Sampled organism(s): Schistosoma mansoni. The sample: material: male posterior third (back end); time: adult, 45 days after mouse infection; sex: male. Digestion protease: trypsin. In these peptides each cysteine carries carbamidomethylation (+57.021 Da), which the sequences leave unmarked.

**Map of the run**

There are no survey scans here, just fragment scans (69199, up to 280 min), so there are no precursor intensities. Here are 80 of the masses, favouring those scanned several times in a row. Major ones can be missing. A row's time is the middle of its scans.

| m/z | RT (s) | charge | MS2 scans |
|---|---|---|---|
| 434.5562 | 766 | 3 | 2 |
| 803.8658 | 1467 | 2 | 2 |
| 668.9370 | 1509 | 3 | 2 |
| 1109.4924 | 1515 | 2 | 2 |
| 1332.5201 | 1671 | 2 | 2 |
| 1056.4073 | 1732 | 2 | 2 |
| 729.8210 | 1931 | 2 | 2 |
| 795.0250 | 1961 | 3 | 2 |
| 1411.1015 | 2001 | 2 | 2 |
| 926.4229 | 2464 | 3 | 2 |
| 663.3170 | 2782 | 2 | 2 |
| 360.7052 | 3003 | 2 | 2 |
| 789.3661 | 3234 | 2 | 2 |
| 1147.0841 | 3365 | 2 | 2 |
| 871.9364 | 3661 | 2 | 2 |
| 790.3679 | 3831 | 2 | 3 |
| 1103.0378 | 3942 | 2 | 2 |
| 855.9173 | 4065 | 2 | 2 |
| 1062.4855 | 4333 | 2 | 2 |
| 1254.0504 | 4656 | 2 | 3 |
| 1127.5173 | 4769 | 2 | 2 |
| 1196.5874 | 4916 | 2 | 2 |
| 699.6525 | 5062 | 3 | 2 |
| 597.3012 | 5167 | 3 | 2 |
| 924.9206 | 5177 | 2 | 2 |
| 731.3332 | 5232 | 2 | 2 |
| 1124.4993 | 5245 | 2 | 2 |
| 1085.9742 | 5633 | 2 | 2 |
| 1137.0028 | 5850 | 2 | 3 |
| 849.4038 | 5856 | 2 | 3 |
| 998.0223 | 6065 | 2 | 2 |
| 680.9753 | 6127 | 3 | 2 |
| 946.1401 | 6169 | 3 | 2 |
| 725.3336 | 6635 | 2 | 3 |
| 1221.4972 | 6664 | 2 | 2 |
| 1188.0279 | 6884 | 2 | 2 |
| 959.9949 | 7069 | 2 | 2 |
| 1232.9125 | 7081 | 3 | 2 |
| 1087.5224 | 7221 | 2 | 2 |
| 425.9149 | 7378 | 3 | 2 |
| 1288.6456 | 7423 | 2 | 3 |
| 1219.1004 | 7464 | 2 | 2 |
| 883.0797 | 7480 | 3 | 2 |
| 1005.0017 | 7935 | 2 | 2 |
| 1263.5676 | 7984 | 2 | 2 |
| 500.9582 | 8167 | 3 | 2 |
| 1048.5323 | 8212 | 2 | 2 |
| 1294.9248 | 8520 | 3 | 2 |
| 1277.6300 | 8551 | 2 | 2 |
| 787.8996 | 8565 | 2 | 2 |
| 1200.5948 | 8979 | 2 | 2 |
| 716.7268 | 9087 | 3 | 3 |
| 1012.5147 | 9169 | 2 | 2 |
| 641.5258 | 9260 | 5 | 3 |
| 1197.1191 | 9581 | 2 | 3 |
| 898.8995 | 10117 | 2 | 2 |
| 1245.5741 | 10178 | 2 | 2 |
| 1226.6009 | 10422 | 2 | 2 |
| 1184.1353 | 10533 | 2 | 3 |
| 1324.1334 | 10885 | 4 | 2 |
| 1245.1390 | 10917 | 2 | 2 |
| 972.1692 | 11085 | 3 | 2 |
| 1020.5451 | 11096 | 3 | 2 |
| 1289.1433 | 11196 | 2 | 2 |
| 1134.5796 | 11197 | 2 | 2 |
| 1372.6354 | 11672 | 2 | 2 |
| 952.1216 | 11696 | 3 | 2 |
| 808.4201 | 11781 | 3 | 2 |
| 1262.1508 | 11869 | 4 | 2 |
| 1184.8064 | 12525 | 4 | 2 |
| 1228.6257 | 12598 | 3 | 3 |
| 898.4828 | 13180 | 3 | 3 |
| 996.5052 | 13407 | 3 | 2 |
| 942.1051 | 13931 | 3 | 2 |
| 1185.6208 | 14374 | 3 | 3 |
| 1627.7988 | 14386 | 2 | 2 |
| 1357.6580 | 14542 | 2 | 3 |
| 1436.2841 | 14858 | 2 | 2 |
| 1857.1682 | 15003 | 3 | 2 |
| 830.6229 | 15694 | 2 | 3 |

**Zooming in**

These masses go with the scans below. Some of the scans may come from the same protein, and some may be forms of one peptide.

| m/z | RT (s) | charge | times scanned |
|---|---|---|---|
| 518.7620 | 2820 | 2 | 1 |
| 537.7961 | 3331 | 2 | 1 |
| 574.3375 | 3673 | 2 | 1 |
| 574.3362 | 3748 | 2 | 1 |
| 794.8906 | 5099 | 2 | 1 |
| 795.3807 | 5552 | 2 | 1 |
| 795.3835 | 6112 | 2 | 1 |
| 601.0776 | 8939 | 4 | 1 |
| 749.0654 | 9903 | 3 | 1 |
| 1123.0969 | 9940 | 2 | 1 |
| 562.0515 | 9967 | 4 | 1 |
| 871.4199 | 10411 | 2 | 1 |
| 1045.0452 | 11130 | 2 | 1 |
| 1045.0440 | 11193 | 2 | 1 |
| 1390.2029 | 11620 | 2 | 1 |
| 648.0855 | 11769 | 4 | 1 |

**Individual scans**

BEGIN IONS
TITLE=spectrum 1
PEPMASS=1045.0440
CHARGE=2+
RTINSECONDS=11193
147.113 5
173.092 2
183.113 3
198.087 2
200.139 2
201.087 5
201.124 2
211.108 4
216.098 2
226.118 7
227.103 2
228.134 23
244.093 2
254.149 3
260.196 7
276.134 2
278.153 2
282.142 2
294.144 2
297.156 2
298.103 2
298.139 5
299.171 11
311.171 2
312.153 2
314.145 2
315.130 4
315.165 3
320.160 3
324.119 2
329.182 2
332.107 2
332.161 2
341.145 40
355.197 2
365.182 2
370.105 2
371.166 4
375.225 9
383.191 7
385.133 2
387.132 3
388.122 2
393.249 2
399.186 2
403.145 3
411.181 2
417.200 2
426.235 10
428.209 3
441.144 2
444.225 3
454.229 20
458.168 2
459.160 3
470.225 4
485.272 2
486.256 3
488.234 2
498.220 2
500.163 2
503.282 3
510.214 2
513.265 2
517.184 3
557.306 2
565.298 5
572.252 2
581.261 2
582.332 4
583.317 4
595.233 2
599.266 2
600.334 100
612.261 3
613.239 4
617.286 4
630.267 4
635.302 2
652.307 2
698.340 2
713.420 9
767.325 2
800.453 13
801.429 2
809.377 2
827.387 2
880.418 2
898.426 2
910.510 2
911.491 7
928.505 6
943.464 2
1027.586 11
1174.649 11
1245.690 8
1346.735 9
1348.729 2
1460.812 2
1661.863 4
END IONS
Ions assigned:
  600.334 y5
  341.145 int(PQD)
  228.134 b2
  454.229 int(LPQD)
  800.453 y7
  299.171 b3
  1027.586 y9
  1174.649 y10
  426.235 int(QSLP)
  375.225 y3
  713.420 y6
  1346.735 y12
  1245.690 y11
  911.491 y8-NH3
  226.118 int(PQ)
  260.196 y2
  928.505 y8
  201.087 int(AE)
  147.113 y1
  1661.863 y15
  583.317 y5-NH3
  582.332 y5-H2O
  630.267 b6
  613.239 b6-NH3
  315.130 int(NAE)
  211.108 b2-NH3
  315.165 int(VQS)
  183.113 int(SL-H2O)
  320.160 int(TAF)
  503.282 y4
  403.145 int(AESD)
  486.256 y4-NH3
  428.209 b4
  612.261 b6-H2O
  411.181 b4-NH3
  329.182 int(QSL)
  244.093 int(QD)
  311.171 int(QSL-H2O)
  898.426 b9-NH3
  201.124 int(SL)
  332.107 int(ESD)
  198.087 int(QS-H2O)
  910.510 y8-H2O
  173.092 int(TA)
  200.139 a2
  297.156 int(VQS-H2O)
  417.200 int(SDLT)
  216.098 int(QS)
  498.220 b5-NH3
  282.142 b3-NH3
  485.272 y4-H2O
  827.387 b8-NH3
Ranked matches:
#1 LNAESDLTAFVQSLPQDIK: 99%
Source protein: Transforming growth factor-beta-induced protein ig-h3 (A0A3Q0KT37)

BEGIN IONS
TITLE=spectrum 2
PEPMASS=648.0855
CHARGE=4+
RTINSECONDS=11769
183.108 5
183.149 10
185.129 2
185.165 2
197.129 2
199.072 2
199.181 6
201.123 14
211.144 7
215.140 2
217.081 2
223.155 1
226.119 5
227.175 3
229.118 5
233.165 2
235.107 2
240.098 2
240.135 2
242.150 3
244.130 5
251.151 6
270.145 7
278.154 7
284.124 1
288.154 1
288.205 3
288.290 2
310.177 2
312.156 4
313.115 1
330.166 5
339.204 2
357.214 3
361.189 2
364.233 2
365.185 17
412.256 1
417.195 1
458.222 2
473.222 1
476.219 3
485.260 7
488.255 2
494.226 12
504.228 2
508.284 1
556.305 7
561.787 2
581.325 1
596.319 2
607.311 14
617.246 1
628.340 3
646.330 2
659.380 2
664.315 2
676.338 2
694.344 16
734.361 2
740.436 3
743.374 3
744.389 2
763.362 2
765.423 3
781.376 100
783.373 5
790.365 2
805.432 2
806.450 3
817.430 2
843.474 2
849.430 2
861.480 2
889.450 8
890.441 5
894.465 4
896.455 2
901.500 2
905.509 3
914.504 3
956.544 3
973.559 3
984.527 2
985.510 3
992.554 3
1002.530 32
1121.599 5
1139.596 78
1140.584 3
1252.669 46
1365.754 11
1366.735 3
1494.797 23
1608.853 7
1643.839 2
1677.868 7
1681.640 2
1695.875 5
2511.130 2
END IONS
Ions assigned:
  781.376 y7
  1139.596 b11
  1252.669 b12
  1002.530 b10
  1494.797 b14
  365.185 y3
  694.344 y6
  201.123 int(SI)
  607.311 y5
  494.226 y4
  1365.754 b13
  889.450 b9
  1677.868 b16-H2O
  1608.853 b15
  270.145 int(SIS-H2O)
  278.154 y2
  199.181 int(II-CO)
  251.151 int(IH)
  1695.875 b16
  244.130 b2
  229.118 int(DL)
  226.119 b2-H2O
  330.166 int(SLE)
  312.156 int(SLE-H2O)
  894.465 y8
  476.219 y4-H2O
  357.214 b3
  227.175 int(II)
  985.510 b10-NH3
  199.072 int(ES-H2O)
  339.204 b3-H2O
  984.527 b10-H2O
  676.338 y6-H2O
  763.362 y7-H2O
  561.787 b11-NH3^2+
  217.081 int(ES)
  488.255 b4
  364.233 int(IHI)
  223.155 int(IH-CO)
  288.154 int(SIS)
  417.195 int(SSLE)
Ranked matches:
#1 KDLMSGTGVIHIIENSISSLESMK: 99%
Source protein: Transforming growth factor-beta-induced protein ig-h3 (A0A3Q0KT37)

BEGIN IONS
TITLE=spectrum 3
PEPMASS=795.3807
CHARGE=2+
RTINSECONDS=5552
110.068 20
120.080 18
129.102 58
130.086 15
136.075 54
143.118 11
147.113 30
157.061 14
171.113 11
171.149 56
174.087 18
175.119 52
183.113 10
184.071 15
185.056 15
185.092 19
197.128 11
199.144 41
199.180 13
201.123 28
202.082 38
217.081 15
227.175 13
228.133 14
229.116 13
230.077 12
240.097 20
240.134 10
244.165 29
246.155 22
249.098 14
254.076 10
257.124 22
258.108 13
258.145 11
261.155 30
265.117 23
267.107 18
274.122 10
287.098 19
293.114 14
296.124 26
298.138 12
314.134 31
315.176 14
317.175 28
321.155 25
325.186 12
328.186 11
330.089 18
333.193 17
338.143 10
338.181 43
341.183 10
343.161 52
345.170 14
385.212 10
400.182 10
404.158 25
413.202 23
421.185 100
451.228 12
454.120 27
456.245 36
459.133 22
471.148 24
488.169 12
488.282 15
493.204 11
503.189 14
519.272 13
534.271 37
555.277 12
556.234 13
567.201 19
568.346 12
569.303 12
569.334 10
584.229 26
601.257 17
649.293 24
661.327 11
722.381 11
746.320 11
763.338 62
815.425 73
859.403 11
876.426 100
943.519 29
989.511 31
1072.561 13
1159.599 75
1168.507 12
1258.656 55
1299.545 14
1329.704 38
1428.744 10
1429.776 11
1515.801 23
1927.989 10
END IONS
Ions assigned:
  421.185 y3
  876.426 y7
  763.338 y6
  129.102 y1-H2O
  343.161 int(IND)
  202.082 b2
  534.271 y4
  456.245 int(IIND)
  989.511 y8
  147.113 y1
  261.155 y2
  584.229 b6-NH3
  404.158 y3-NH3
  471.148 b5-NH3
  649.293 y5
  287.098 int(N(deam)GN)
  174.087 a2
  601.257 b6
  185.056 b2-NH3
  184.071 b2-H2O
  130.086 y1-NH3
  503.189 int(NDIC)
  488.169 b5
  746.320 y6-NH3
  859.403 y7-NH3
  400.182 int(N(deam)GNL)
Ranked matches:
#1 NSN(deam)GNLIINDICNK: 95%
Source protein: Transforming growth factor-beta-induced protein ig-h3 (A0A3Q0KT37)

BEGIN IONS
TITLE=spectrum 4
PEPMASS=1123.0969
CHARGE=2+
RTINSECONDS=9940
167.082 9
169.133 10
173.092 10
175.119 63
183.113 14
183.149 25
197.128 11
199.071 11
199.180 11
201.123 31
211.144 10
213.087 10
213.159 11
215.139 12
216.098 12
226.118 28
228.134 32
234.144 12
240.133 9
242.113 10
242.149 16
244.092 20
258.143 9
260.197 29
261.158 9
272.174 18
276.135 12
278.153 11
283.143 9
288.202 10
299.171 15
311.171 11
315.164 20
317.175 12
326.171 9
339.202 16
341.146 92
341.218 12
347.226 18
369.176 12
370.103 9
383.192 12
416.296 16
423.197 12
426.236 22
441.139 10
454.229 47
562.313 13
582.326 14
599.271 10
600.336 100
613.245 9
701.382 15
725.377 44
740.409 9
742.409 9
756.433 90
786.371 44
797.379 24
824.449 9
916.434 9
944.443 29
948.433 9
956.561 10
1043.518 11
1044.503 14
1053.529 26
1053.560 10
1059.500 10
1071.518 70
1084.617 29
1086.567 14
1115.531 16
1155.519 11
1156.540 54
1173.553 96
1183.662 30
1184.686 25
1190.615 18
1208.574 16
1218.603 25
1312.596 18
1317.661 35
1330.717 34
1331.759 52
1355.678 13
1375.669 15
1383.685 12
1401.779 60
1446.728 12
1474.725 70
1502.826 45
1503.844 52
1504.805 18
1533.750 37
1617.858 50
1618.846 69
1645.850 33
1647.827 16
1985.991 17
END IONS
Compared with scan 1, this peptide measures about 156.11 Da heavier. The peaks in common include that scan's b2 and b3. Shifted by that mass: that scan's y2 to 416.296 (y3 here), y5 to 756.433 (y6 here), y7 to 956.561 (y8 here), y8 to 1084.617 (y9 here), y11 to 1401.779 (y12 here).
Ions assigned:
  756.433 y6
  175.119 y1
  1401.779 y12
  1502.826 y13
  228.134 b2
  1183.662 y10
  1084.617 y9
  416.296 y3
  701.382 y12^2+
  299.171 b3
  1044.503 b10-H2O
  956.561 y8
  613.245 b6-NH3
Ranked matches:
#1 LNAESDLTAFVQSLPQDIKR: 98%
Source protein: Transforming growth factor-beta-induced protein ig-h3 (A0A3Q0KT37)

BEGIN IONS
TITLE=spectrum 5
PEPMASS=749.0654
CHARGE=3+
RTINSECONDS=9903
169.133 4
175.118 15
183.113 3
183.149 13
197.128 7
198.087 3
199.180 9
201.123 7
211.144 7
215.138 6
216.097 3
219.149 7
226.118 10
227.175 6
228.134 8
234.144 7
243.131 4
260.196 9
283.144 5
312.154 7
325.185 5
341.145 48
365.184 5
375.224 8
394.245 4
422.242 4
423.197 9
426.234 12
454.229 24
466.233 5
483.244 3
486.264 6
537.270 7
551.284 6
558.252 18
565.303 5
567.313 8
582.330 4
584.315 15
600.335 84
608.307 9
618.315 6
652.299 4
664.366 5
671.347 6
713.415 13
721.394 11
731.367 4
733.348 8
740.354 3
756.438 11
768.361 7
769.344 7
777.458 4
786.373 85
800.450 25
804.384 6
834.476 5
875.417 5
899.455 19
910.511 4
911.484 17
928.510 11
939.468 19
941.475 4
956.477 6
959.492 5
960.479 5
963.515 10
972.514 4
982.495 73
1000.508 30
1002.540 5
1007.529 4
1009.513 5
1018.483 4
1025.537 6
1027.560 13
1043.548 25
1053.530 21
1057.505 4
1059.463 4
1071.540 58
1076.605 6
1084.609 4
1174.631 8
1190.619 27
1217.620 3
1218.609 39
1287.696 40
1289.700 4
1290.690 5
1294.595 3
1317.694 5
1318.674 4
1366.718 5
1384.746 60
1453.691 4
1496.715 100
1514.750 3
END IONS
Compared with scan 1, this peptide measures about 156.10 Da heavier. Shared peaks include that scan's y2, y3, y5, y6, y7 and y8. Moved by the same mass: that scan's b4 to 584.315 (b5 here), b6 to 786.373 (b7 here).
Ions assigned:
  786.373 b7
  600.335 y5
  982.495 b9-H2O
  1071.540 b10
  341.145 int(PQD)
  1218.609 b11
  1000.508 b9
  1190.619 a11
  1043.548 a10
  800.450 y7
  454.229 int(LPQD)
  1053.530 b10-H2O
  899.455 b8
  911.484 y8-NH3
  584.315 b5
  183.149 int(LP-CO)
  713.415 y6
  426.234 int(QSLP)
  928.510 y8
  226.118 int(PQ)
  260.196 y2
  375.224 y3
  228.134 int(LN)
  197.128 int(LT-H2O)
  211.144 int(LP)
  769.344 b7-NH3
  768.361 b7-H2O
  201.123 int(SL)
  671.347 b6
  215.138 int(LT)
  972.514 a9
  582.330 y5-H2O
  183.113 int(SL-H2O)
  198.087 int(QS-H2O)
  216.097 int(QS)
  1514.750 b14-H2O
Ranked matches:
#1 RLNAESDLTAFVQSLPQDIK: 99%
Source protein: Transforming growth factor-beta-induced protein ig-h3 (A0A3Q0KT37)

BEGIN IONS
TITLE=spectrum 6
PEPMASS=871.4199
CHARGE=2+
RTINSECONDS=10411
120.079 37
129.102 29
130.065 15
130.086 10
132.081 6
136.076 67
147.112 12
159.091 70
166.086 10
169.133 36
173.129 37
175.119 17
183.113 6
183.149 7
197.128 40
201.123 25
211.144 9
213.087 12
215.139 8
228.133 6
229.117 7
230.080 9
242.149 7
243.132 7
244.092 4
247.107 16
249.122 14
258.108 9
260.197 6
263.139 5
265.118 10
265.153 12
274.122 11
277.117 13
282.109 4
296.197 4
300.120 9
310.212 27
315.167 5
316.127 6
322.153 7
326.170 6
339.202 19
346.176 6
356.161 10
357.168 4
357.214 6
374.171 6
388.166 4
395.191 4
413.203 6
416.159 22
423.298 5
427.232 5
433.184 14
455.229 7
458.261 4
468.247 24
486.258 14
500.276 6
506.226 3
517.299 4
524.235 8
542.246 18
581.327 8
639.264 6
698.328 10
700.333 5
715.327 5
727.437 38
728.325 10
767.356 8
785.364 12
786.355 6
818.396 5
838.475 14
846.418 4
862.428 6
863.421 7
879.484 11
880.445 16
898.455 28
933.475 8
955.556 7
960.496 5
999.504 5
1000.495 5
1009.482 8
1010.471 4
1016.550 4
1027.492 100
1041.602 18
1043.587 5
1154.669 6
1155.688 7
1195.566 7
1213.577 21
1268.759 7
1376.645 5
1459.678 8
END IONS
Ions assigned:
  1027.492 b9
  159.091 W immonium
  136.076 Y immonium
  120.079 F immonium
  898.455 b8
  468.247 b4-H2O
  1213.577 b10
  339.202 b3-H2O
  542.246 int(PDSIE)
  880.445 b8-H2O
  486.258 b4
  265.153 y2
  785.364 b7
  728.325 int(PDSIEW)
  698.328 b6
  166.086 y1
  300.120 int(PDS)
  767.356 b7-H2O
  1459.678 b12-H2O
  1009.482 b9-H2O
  1195.566 b10-H2O
  357.214 b3
  862.428 p-H2O^2+
  413.203 int(PDSI)
  999.504 a9
  1376.645 b11
  458.261 a4
  1010.471 b9-NH3
  282.109 int(PDS-H2O)
Ranked matches:
#1 KLDEPDSIEWYTVF: 99%
Source protein: Transforming growth factor-beta-induced protein ig-h3 (A0A3Q0KT37)

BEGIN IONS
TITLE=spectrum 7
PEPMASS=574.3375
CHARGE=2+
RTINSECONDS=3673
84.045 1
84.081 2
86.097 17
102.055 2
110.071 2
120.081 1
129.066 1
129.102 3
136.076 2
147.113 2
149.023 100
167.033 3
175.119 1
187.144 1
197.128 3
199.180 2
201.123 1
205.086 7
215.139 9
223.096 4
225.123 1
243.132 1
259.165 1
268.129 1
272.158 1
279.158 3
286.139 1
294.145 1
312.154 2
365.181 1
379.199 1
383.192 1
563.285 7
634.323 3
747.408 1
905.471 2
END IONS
Ions assigned:
  86.097 L/I immonium
  215.139 b2
  197.128 b2-H2O
  129.102 y1-H2O
  84.081 K-NH3 immonium
  147.113 y1
  102.055 E immonium
  84.045 E-H2O immonium
  187.144 a2
Ranked matches:
#1 ITSGIVSTEIK: 60%
Source protein: Transforming growth factor-beta-induced protein ig-h3 (A0A3Q0KT37), if the peptide is right
Likely interfering peptide: EISALAPSTMK, charge 2, m/z 574.31; its peaks: b2 243.132, y3 379.199, y5 563.285, y6 634.323, y7 747.408, y9 905.471

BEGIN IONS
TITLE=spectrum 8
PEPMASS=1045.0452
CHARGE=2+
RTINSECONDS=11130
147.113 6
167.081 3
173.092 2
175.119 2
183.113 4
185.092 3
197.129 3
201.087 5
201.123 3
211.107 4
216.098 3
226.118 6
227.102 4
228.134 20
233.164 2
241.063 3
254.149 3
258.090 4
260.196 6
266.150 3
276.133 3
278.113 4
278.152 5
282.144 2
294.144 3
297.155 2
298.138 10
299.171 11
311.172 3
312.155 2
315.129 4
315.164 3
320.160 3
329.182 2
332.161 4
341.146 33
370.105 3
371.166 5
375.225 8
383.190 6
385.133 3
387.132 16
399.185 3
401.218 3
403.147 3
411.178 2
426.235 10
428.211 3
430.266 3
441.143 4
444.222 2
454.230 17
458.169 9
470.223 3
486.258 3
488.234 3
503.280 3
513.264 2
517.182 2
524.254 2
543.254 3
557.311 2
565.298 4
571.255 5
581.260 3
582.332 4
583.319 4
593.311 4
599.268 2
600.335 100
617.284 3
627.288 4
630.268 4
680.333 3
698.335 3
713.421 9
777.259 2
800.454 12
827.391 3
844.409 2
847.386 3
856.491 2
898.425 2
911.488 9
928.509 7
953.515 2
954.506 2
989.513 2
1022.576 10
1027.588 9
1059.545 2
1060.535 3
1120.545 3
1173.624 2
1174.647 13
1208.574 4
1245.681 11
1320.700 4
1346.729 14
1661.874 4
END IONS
The same precursor as scan 1. Shared peaks include that scan's y5, y6, y7, y8, y10, y11, y12 and y15.
Ions assigned:
  600.335 y5
  341.146 int(PQD)
  228.134 b2
  454.230 int(LPQD)
  1346.729 y12
  1174.647 y10
  800.454 y7
  299.171 b3
  1245.681 y11
  426.235 int(QSLP)
  713.421 y6
  911.488 y8-NH3
  375.225 y3
  928.509 y8
  260.196 y2
  147.113 y1
  226.118 int(PQ)
  201.087 int(AE)
  1661.874 y15
  183.113 int(SL-H2O)
  315.129 int(NAE)
  211.107 b2-NH3
  630.268 b6
  403.147 int(AESD)
  201.123 int(SL)
  320.160 int(TAF)
  503.280 y4
  216.098 int(QS)
  486.258 y4-NH3
  428.211 b4
  315.164 int(VQS)
  311.172 int(QSL-H2O)
  297.155 int(VQS-H2O)
  329.182 int(QSL)
  282.144 b3-NH3
  173.092 int(TA)
  844.409 b8
Ranked matches:
#1 LNAESDLTAFVQSLPQDIK: 99%
Source protein: Transforming growth factor-beta-induced protein ig-h3 (A0A3Q0KT37)

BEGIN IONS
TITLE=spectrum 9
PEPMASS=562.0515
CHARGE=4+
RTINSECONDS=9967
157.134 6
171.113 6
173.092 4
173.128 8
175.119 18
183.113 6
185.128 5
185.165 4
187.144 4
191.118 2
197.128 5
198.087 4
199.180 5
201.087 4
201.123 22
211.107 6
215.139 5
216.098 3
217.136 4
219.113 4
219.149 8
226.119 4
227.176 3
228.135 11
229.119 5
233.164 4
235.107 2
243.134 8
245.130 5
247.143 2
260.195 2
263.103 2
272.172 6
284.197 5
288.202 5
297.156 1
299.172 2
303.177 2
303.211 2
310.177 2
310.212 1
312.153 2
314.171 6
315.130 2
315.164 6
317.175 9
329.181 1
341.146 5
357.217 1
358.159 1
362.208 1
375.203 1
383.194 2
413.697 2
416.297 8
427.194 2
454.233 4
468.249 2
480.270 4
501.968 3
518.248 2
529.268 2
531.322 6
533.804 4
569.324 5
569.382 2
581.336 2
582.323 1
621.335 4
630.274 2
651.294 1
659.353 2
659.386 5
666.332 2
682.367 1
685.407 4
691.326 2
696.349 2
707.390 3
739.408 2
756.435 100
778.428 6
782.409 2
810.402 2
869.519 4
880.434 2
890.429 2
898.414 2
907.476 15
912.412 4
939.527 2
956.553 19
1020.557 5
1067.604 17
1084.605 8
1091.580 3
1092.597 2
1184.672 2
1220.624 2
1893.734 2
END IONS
Same neutral mass as scan 4, in a different charge state and at about the same time. Shared peaks include that scan's b2, b3, y1, y3, y6, y8 and y9.
Ions assigned:
  756.435 y6
  201.123 int(SL)
  956.553 y8
  175.119 y1
  228.135 b2
  173.128 int(SL-CO)
  219.149 int(FV-CO)
  1084.605 y9
  416.297 y3
  211.107 b2-NH3
  315.164 int(VQS)
  183.113 int(SL-H2O)
  531.322 y4
  341.146 int(PQD)
  215.139 int(LT)
  229.119 int(DL)
  659.386 y5
  197.128 int(LT-H2O)
  173.092 int(TA)
  869.519 y7
  533.804 y9-H2O^2+
  201.087 int(AE)
  187.144 int(LT-CO)
  219.113 int(AF)
  198.087 int(QS-H2O)
  226.119 int(PQ)
  216.098 int(QS)
  191.118 int(AF-CO)
  247.143 int(FV)
  303.211 y2
  299.172 b3
  315.130 int(NAE)
  739.408 y6-NH3
  939.527 y8-NH3
  898.414 b9-NH3
  630.274 b6
  362.208 y9^3+
  375.203 int(FVQ)
  297.156 int(VQS-H2O)
  582.323 int(PQDIK)
  329.181 int(QSL)
Ranked matches:
#1 LNAESDLTAFVQSLPQDIKR: 99%
Source protein: Transforming growth factor-beta-induced protein ig-h3 (A0A3Q0KT37)

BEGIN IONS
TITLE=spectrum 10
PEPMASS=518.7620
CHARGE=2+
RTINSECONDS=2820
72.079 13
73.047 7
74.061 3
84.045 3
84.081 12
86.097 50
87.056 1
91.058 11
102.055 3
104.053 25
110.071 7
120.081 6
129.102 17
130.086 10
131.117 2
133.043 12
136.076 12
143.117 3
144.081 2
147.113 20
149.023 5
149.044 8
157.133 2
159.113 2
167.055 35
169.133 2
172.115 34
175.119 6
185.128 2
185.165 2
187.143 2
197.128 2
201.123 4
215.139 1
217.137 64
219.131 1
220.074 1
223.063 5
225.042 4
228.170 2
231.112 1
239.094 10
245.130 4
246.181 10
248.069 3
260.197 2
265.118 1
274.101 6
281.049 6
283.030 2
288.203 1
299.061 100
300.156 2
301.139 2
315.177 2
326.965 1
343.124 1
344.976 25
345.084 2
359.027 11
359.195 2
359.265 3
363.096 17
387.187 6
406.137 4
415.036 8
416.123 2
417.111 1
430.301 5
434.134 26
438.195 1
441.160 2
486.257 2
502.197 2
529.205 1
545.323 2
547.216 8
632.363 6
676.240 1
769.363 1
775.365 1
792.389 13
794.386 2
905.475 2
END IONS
Ions assigned:
  217.137 a2
  86.097 L/I immonium
  434.134 int(CSDA)
  104.053 M immonium
  147.113 y1
  129.102 y1-H2O
  363.096 int(CSD)
  792.389 y7
  72.079 V immonium
  133.043 C(cam) immonium
  84.081 K-NH3 immonium
  130.086 y1-NH3
  246.181 y2
  632.363 y6
  387.187 int(SDAI)
  274.101 int(SDA)
  430.301 y4
  245.130 b2
  359.265 y3
  345.084 int(CSD-H2O)
  300.156 int(DAI)
  905.475 y8
  545.323 y5
  228.170 y2-H2O
  775.365 y7-NH3
Ranked matches:
#1 MICSDAIVK: 99%
Source protein: Transforming growth factor-beta-induced protein ig-h3 (A0A3Q0KT37)

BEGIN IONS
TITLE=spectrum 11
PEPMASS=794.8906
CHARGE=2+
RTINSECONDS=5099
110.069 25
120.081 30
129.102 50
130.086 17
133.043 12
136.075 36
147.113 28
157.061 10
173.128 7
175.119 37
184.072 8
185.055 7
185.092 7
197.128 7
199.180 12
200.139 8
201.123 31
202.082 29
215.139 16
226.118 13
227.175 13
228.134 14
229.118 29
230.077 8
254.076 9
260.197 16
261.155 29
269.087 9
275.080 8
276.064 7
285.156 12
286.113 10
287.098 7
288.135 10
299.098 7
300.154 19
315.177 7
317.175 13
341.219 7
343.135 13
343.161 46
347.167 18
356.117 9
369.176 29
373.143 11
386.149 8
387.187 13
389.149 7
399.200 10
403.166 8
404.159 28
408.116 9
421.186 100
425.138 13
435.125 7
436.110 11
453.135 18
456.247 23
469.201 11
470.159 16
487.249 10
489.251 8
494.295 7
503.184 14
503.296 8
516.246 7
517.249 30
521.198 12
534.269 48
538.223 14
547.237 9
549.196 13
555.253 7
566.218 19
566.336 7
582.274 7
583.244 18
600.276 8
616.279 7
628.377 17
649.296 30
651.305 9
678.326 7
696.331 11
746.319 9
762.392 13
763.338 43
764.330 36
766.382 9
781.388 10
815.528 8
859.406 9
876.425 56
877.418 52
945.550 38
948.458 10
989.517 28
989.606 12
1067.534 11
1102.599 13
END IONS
Against scan 3, this peptide measures about 0.98 Da lighter. The peaks in common include scan 3's y1, y2, y3, y4, y5, y6, y7 and y8. Moved by the same mass: scan 3's b6 to 600.276.
Ions assigned:
  421.186 y3
  876.425 y7
  129.102 y1-H2O
  534.269 y4
  343.161 int(IND)
  763.338 y6
  649.296 y5
  261.155 y2
  202.082 b2
  147.113 y1
  404.159 y3-NH3
  989.517 y8
  456.247 int(IIND)
  583.244 b6-NH3
  130.086 y1-NH3
  470.159 b5-NH3
  1102.599 y9
  133.043 C(cam) immonium
  285.156 int(GNL)
  373.143 b4
  696.331 b7-NH3
  286.113 int(NGN)
  399.200 int(NGNL)
  746.319 y6-NH3
  356.117 b4-NH3
  600.276 b6
  184.072 b2-H2O
  185.055 b2-NH3
  389.149 int(DIC)
  299.098 b3-NH3
  341.219 int(NLI)
Ranked matches:
#1 NSNGNLIINDICNK: 99%
Source protein: Transforming growth factor-beta-induced protein ig-h3 (A0A3Q0KT37)

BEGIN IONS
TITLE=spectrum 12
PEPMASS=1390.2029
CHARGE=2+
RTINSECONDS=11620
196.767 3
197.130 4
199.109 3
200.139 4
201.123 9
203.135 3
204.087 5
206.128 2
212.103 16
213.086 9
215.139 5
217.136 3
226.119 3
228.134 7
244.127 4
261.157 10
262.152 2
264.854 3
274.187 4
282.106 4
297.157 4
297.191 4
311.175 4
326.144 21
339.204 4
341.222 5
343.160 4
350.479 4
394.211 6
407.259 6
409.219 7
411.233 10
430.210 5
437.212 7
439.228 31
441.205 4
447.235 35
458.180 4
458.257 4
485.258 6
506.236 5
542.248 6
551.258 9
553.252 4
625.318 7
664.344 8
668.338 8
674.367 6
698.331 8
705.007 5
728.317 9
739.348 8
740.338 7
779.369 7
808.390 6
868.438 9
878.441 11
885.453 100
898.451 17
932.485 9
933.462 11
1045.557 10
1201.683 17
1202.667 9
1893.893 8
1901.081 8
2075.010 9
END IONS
Ions assigned:
  885.453 y7
  447.235 y3
  439.228 int(PNNI)
  326.144 int(PNN)
  898.451 b8
  261.157 y2
  868.438 y7-NH3
  1893.893 b16
  698.331 b6
  739.348 b12^2+
  542.248 int(PDSIE)
  674.367 y5
  430.210 y3-NH3
  339.204 b3-H2O
  244.127 y2-NH3
Ranked matches:
#1 KLDEPDSIEWYTVFAVPNNIWNK as its M+1 isotope: 80%
Source protein: Transforming growth factor-beta-induced protein ig-h3 (A0A3Q0KT37), if the peptide is right

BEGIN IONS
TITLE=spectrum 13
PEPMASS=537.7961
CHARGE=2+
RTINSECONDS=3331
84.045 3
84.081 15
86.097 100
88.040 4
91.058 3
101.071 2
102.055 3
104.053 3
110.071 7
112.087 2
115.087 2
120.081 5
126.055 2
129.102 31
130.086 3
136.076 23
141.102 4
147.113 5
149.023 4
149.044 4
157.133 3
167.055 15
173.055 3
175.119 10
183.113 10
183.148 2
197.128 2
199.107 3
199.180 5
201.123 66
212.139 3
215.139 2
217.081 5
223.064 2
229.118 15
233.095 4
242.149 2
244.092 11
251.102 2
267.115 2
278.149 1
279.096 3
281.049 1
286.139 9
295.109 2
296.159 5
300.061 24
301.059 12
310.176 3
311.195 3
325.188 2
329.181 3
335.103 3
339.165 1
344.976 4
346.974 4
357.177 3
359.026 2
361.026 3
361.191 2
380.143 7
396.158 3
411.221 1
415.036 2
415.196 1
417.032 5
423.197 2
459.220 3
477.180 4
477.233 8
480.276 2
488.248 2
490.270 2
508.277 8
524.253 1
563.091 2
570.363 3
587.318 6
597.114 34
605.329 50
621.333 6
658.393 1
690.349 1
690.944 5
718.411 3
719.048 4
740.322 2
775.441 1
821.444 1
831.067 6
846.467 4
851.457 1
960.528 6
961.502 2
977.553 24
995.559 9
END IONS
Ions assigned:
  86.097 L/I immonium
  201.123 a2
  605.329 y5
  129.102 y1-H2O
  136.076 Y immonium
  229.118 b2
  84.081 K-NH3 immonium
  244.092 int(DGA)
  286.139 b3
  508.277 y4
  587.318 y5-H2O
  147.113 y1
  296.159 int(PPT)
  88.040 D immonium
  846.467 y8
  130.086 y1-NH3
  357.177 b4
  718.411 y6
  173.055 int(DG)
  459.220 int(PPTY)
  310.176 y2
  329.181 a4
  199.107 int(PT)
  490.270 y4-H2O
  961.502 y9
  242.149 int(GAL)
  411.221 y3
  278.149 int(PPT-H2O)
  339.165 b4-H2O
Ranked matches:
#1 IDGALPPTYK: 99%
Source protein: Transforming growth factor-beta-induced protein ig-h3 (A0A3Q0KT37)

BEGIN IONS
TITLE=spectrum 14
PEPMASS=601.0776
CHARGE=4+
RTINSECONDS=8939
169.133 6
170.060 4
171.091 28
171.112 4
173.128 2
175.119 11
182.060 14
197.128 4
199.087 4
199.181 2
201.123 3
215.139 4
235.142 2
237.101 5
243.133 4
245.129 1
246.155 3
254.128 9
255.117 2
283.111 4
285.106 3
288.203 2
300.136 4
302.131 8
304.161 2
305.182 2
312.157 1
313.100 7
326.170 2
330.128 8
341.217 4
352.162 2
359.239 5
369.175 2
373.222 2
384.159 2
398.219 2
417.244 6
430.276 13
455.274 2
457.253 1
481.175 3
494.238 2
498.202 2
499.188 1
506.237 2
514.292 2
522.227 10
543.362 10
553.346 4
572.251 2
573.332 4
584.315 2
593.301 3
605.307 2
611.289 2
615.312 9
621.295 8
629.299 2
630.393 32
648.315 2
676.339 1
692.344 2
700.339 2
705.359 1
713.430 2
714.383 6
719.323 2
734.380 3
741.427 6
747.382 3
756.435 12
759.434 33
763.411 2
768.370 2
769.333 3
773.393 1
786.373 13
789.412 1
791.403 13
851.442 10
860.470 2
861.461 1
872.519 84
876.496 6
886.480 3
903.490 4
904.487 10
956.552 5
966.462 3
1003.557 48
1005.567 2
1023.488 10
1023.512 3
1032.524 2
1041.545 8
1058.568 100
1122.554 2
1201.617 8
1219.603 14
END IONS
Relative to scan 4, the neutral mass is about 156.10 Da heavier. Recurring here: scan 4's y1, y6 and y8. Moved by the same mass: scan 4's b3 to 455.274 (b4 here).
Ions assigned:
  786.373 b7
  756.435 y6
  175.119 y1
  956.552 y8
  584.315 b5
  768.370 b7-H2O
  455.274 b4
Ranked matches:
#1 RLNAESDLTAFVQSLPQDIKR: 90%
Source protein: Transforming growth factor-beta-induced protein ig-h3 (A0A3Q0KT37)

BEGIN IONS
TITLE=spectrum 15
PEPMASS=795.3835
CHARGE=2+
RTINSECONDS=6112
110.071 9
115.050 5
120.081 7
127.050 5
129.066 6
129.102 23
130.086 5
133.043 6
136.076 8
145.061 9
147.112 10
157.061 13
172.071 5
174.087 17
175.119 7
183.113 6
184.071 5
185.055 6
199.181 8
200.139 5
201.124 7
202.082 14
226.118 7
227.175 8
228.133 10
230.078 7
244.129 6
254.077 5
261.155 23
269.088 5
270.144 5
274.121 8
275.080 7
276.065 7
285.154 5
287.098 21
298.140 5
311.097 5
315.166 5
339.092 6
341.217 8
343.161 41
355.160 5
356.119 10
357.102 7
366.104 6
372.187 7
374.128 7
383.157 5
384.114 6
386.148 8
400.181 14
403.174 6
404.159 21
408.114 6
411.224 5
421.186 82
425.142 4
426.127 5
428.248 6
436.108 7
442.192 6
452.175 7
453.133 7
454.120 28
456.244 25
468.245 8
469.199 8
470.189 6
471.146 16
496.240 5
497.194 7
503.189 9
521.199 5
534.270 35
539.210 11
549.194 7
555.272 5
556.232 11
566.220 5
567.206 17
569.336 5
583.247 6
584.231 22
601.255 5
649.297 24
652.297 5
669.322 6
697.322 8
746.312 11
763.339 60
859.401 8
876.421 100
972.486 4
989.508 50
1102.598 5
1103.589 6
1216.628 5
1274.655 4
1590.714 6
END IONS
The same precursor as scan 3, but 9 min later. Shared peaks include scan 3's y1, y2, y3, y4, y5, y6, y7 and y8.
Ions assigned:
  876.421 y7
  421.186 y3
  763.339 y6
  989.508 y8
  343.161 int(IND)
  534.270 y4
  456.244 int(IIND)
  649.297 y5
  261.155 y2
  129.102 y1-H2O
  584.231 b6-NH3
  404.159 y3-NH3
  287.098 int(N(deam)GN)
  174.087 a2
  471.146 b5-NH3
  202.082 b2
  400.181 int(N(deam)GNL)
  746.312 y6-NH3
  356.119 b4-H2O
  147.112 y1
  228.133 int(NL)
  503.189 int(NDIC)
  859.401 y7-NH3
  274.121 int(IC)
  199.181 int(LI-CO)
  227.175 int(LI)
  341.217 int(NLI)
  275.080 int(CN)
  357.102 b4-NH3
  230.078 int(ND)
  374.128 b4
  583.247 b6-H2O
  244.129 y2-NH3
  403.174 y3-H2O
  185.055 b2-NH3
  133.043 C(cam) immonium
  285.154 int(GNL)
  1102.598 y9
  601.255 b6
  184.071 b2-H2O
  130.086 y1-NH3
  200.139 int(NL-CO)
  172.071 int(GN)
  1216.628 y10
  972.486 y8-NH3
Ranked matches:
#1 NSN(deam)GNLIINDICNK: 90%
Source protein: Transforming growth factor-beta-induced protein ig-h3 (A0A3Q0KT37)

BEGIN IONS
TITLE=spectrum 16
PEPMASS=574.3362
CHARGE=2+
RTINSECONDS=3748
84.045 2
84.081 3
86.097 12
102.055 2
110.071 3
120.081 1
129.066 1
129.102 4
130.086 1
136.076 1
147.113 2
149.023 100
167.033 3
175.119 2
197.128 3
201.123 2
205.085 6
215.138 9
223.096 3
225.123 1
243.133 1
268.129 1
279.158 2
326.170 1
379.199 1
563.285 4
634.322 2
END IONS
Ions assigned:
  86.097 L/I immonium
  215.138 b2
  129.102 y1-H2O
  84.081 K-NH3 immonium
  197.128 b2-H2O
  147.113 y1
  84.045 E-H2O immonium
  102.055 E immonium
  130.086 y1-NH3
Ranked matches:
#1 ITSGIVSTEIK: 60%
Source protein: Transforming growth factor-beta-induced protein ig-h3 (A0A3Q0KT37), if the peptide is right

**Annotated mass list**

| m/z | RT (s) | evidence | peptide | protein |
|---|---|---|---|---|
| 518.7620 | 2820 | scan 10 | MICSDAIVK | Transforming growth factor-beta-induced protein ig-h3 (A0A3Q0KT37) |
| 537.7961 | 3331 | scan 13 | IDGALPPTYK | Transforming growth factor-beta-induced protein ig-h3 (A0A3Q0KT37) |
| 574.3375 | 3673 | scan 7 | ITSGIVSTEIK (uncertain) | Transforming growth factor-beta-induced protein ig-h3 (A0A3Q0KT37), if the peptide is right |
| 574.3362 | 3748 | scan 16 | ITSGIVSTEIK (uncertain) | Transforming growth factor-beta-induced protein ig-h3 (A0A3Q0KT37), if the peptide is right |
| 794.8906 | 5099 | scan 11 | NSNGNLIINDICNK | Transforming growth factor-beta-induced protein ig-h3 (A0A3Q0KT37) |
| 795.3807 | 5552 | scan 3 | NSN(deam)GNLIINDICNK | Transforming growth factor-beta-induced protein ig-h3 (A0A3Q0KT37) |
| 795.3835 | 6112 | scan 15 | NSN(deam)GNLIINDICNK | Transforming growth factor-beta-induced protein ig-h3 (A0A3Q0KT37) |
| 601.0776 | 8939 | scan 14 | RLNAESDLTAFVQSLPQDIKR | Transforming growth factor-beta-induced protein ig-h3 (A0A3Q0KT37) |
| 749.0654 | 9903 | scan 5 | RLNAESDLTAFVQSLPQDIK | Transforming growth factor-beta-induced protein ig-h3 (A0A3Q0KT37) |
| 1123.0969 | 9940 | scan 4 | LNAESDLTAFVQSLPQDIKR | Transforming growth factor-beta-induced protein ig-h3 (A0A3Q0KT37) |
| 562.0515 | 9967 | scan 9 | LNAESDLTAFVQSLPQDIKR | Transforming growth factor-beta-induced protein ig-h3 (A0A3Q0KT37) |
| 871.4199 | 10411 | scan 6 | KLDEPDSIEWYTVF | Transforming growth factor-beta-induced protein ig-h3 (A0A3Q0KT37) |
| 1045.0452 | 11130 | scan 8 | LNAESDLTAFVQSLPQDIK | Transforming growth factor-beta-induced protein ig-h3 (A0A3Q0KT37) |
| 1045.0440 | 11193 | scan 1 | LNAESDLTAFVQSLPQDIK | Transforming growth factor-beta-induced protein ig-h3 (A0A3Q0KT37) |
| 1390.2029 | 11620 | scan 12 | KLDEPDSIEWYTVFAVPNNIWNK as its M+1 isotope (uncertain) | Transforming growth factor-beta-induced protein ig-h3 (A0A3Q0KT37), if the peptide is right |
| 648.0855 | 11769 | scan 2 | KDLMSGTGVIHIIENSISSLESMK | Transforming growth factor-beta-induced protein ig-h3 (A0A3Q0KT37) |

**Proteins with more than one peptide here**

- Scans 1, 2, 3, 4, 5, 6, 8, 9, 10, 11, 13, 14 and 15: 9 peptides of Transforming growth factor-beta-induced protein ig-h3 (A0A3Q0KT37). These scans cover residues 211-220, 227-261, 293-301, 320-333 and 340-363 of its 667 residues. Scans 7, 12 and 16 may belong here too.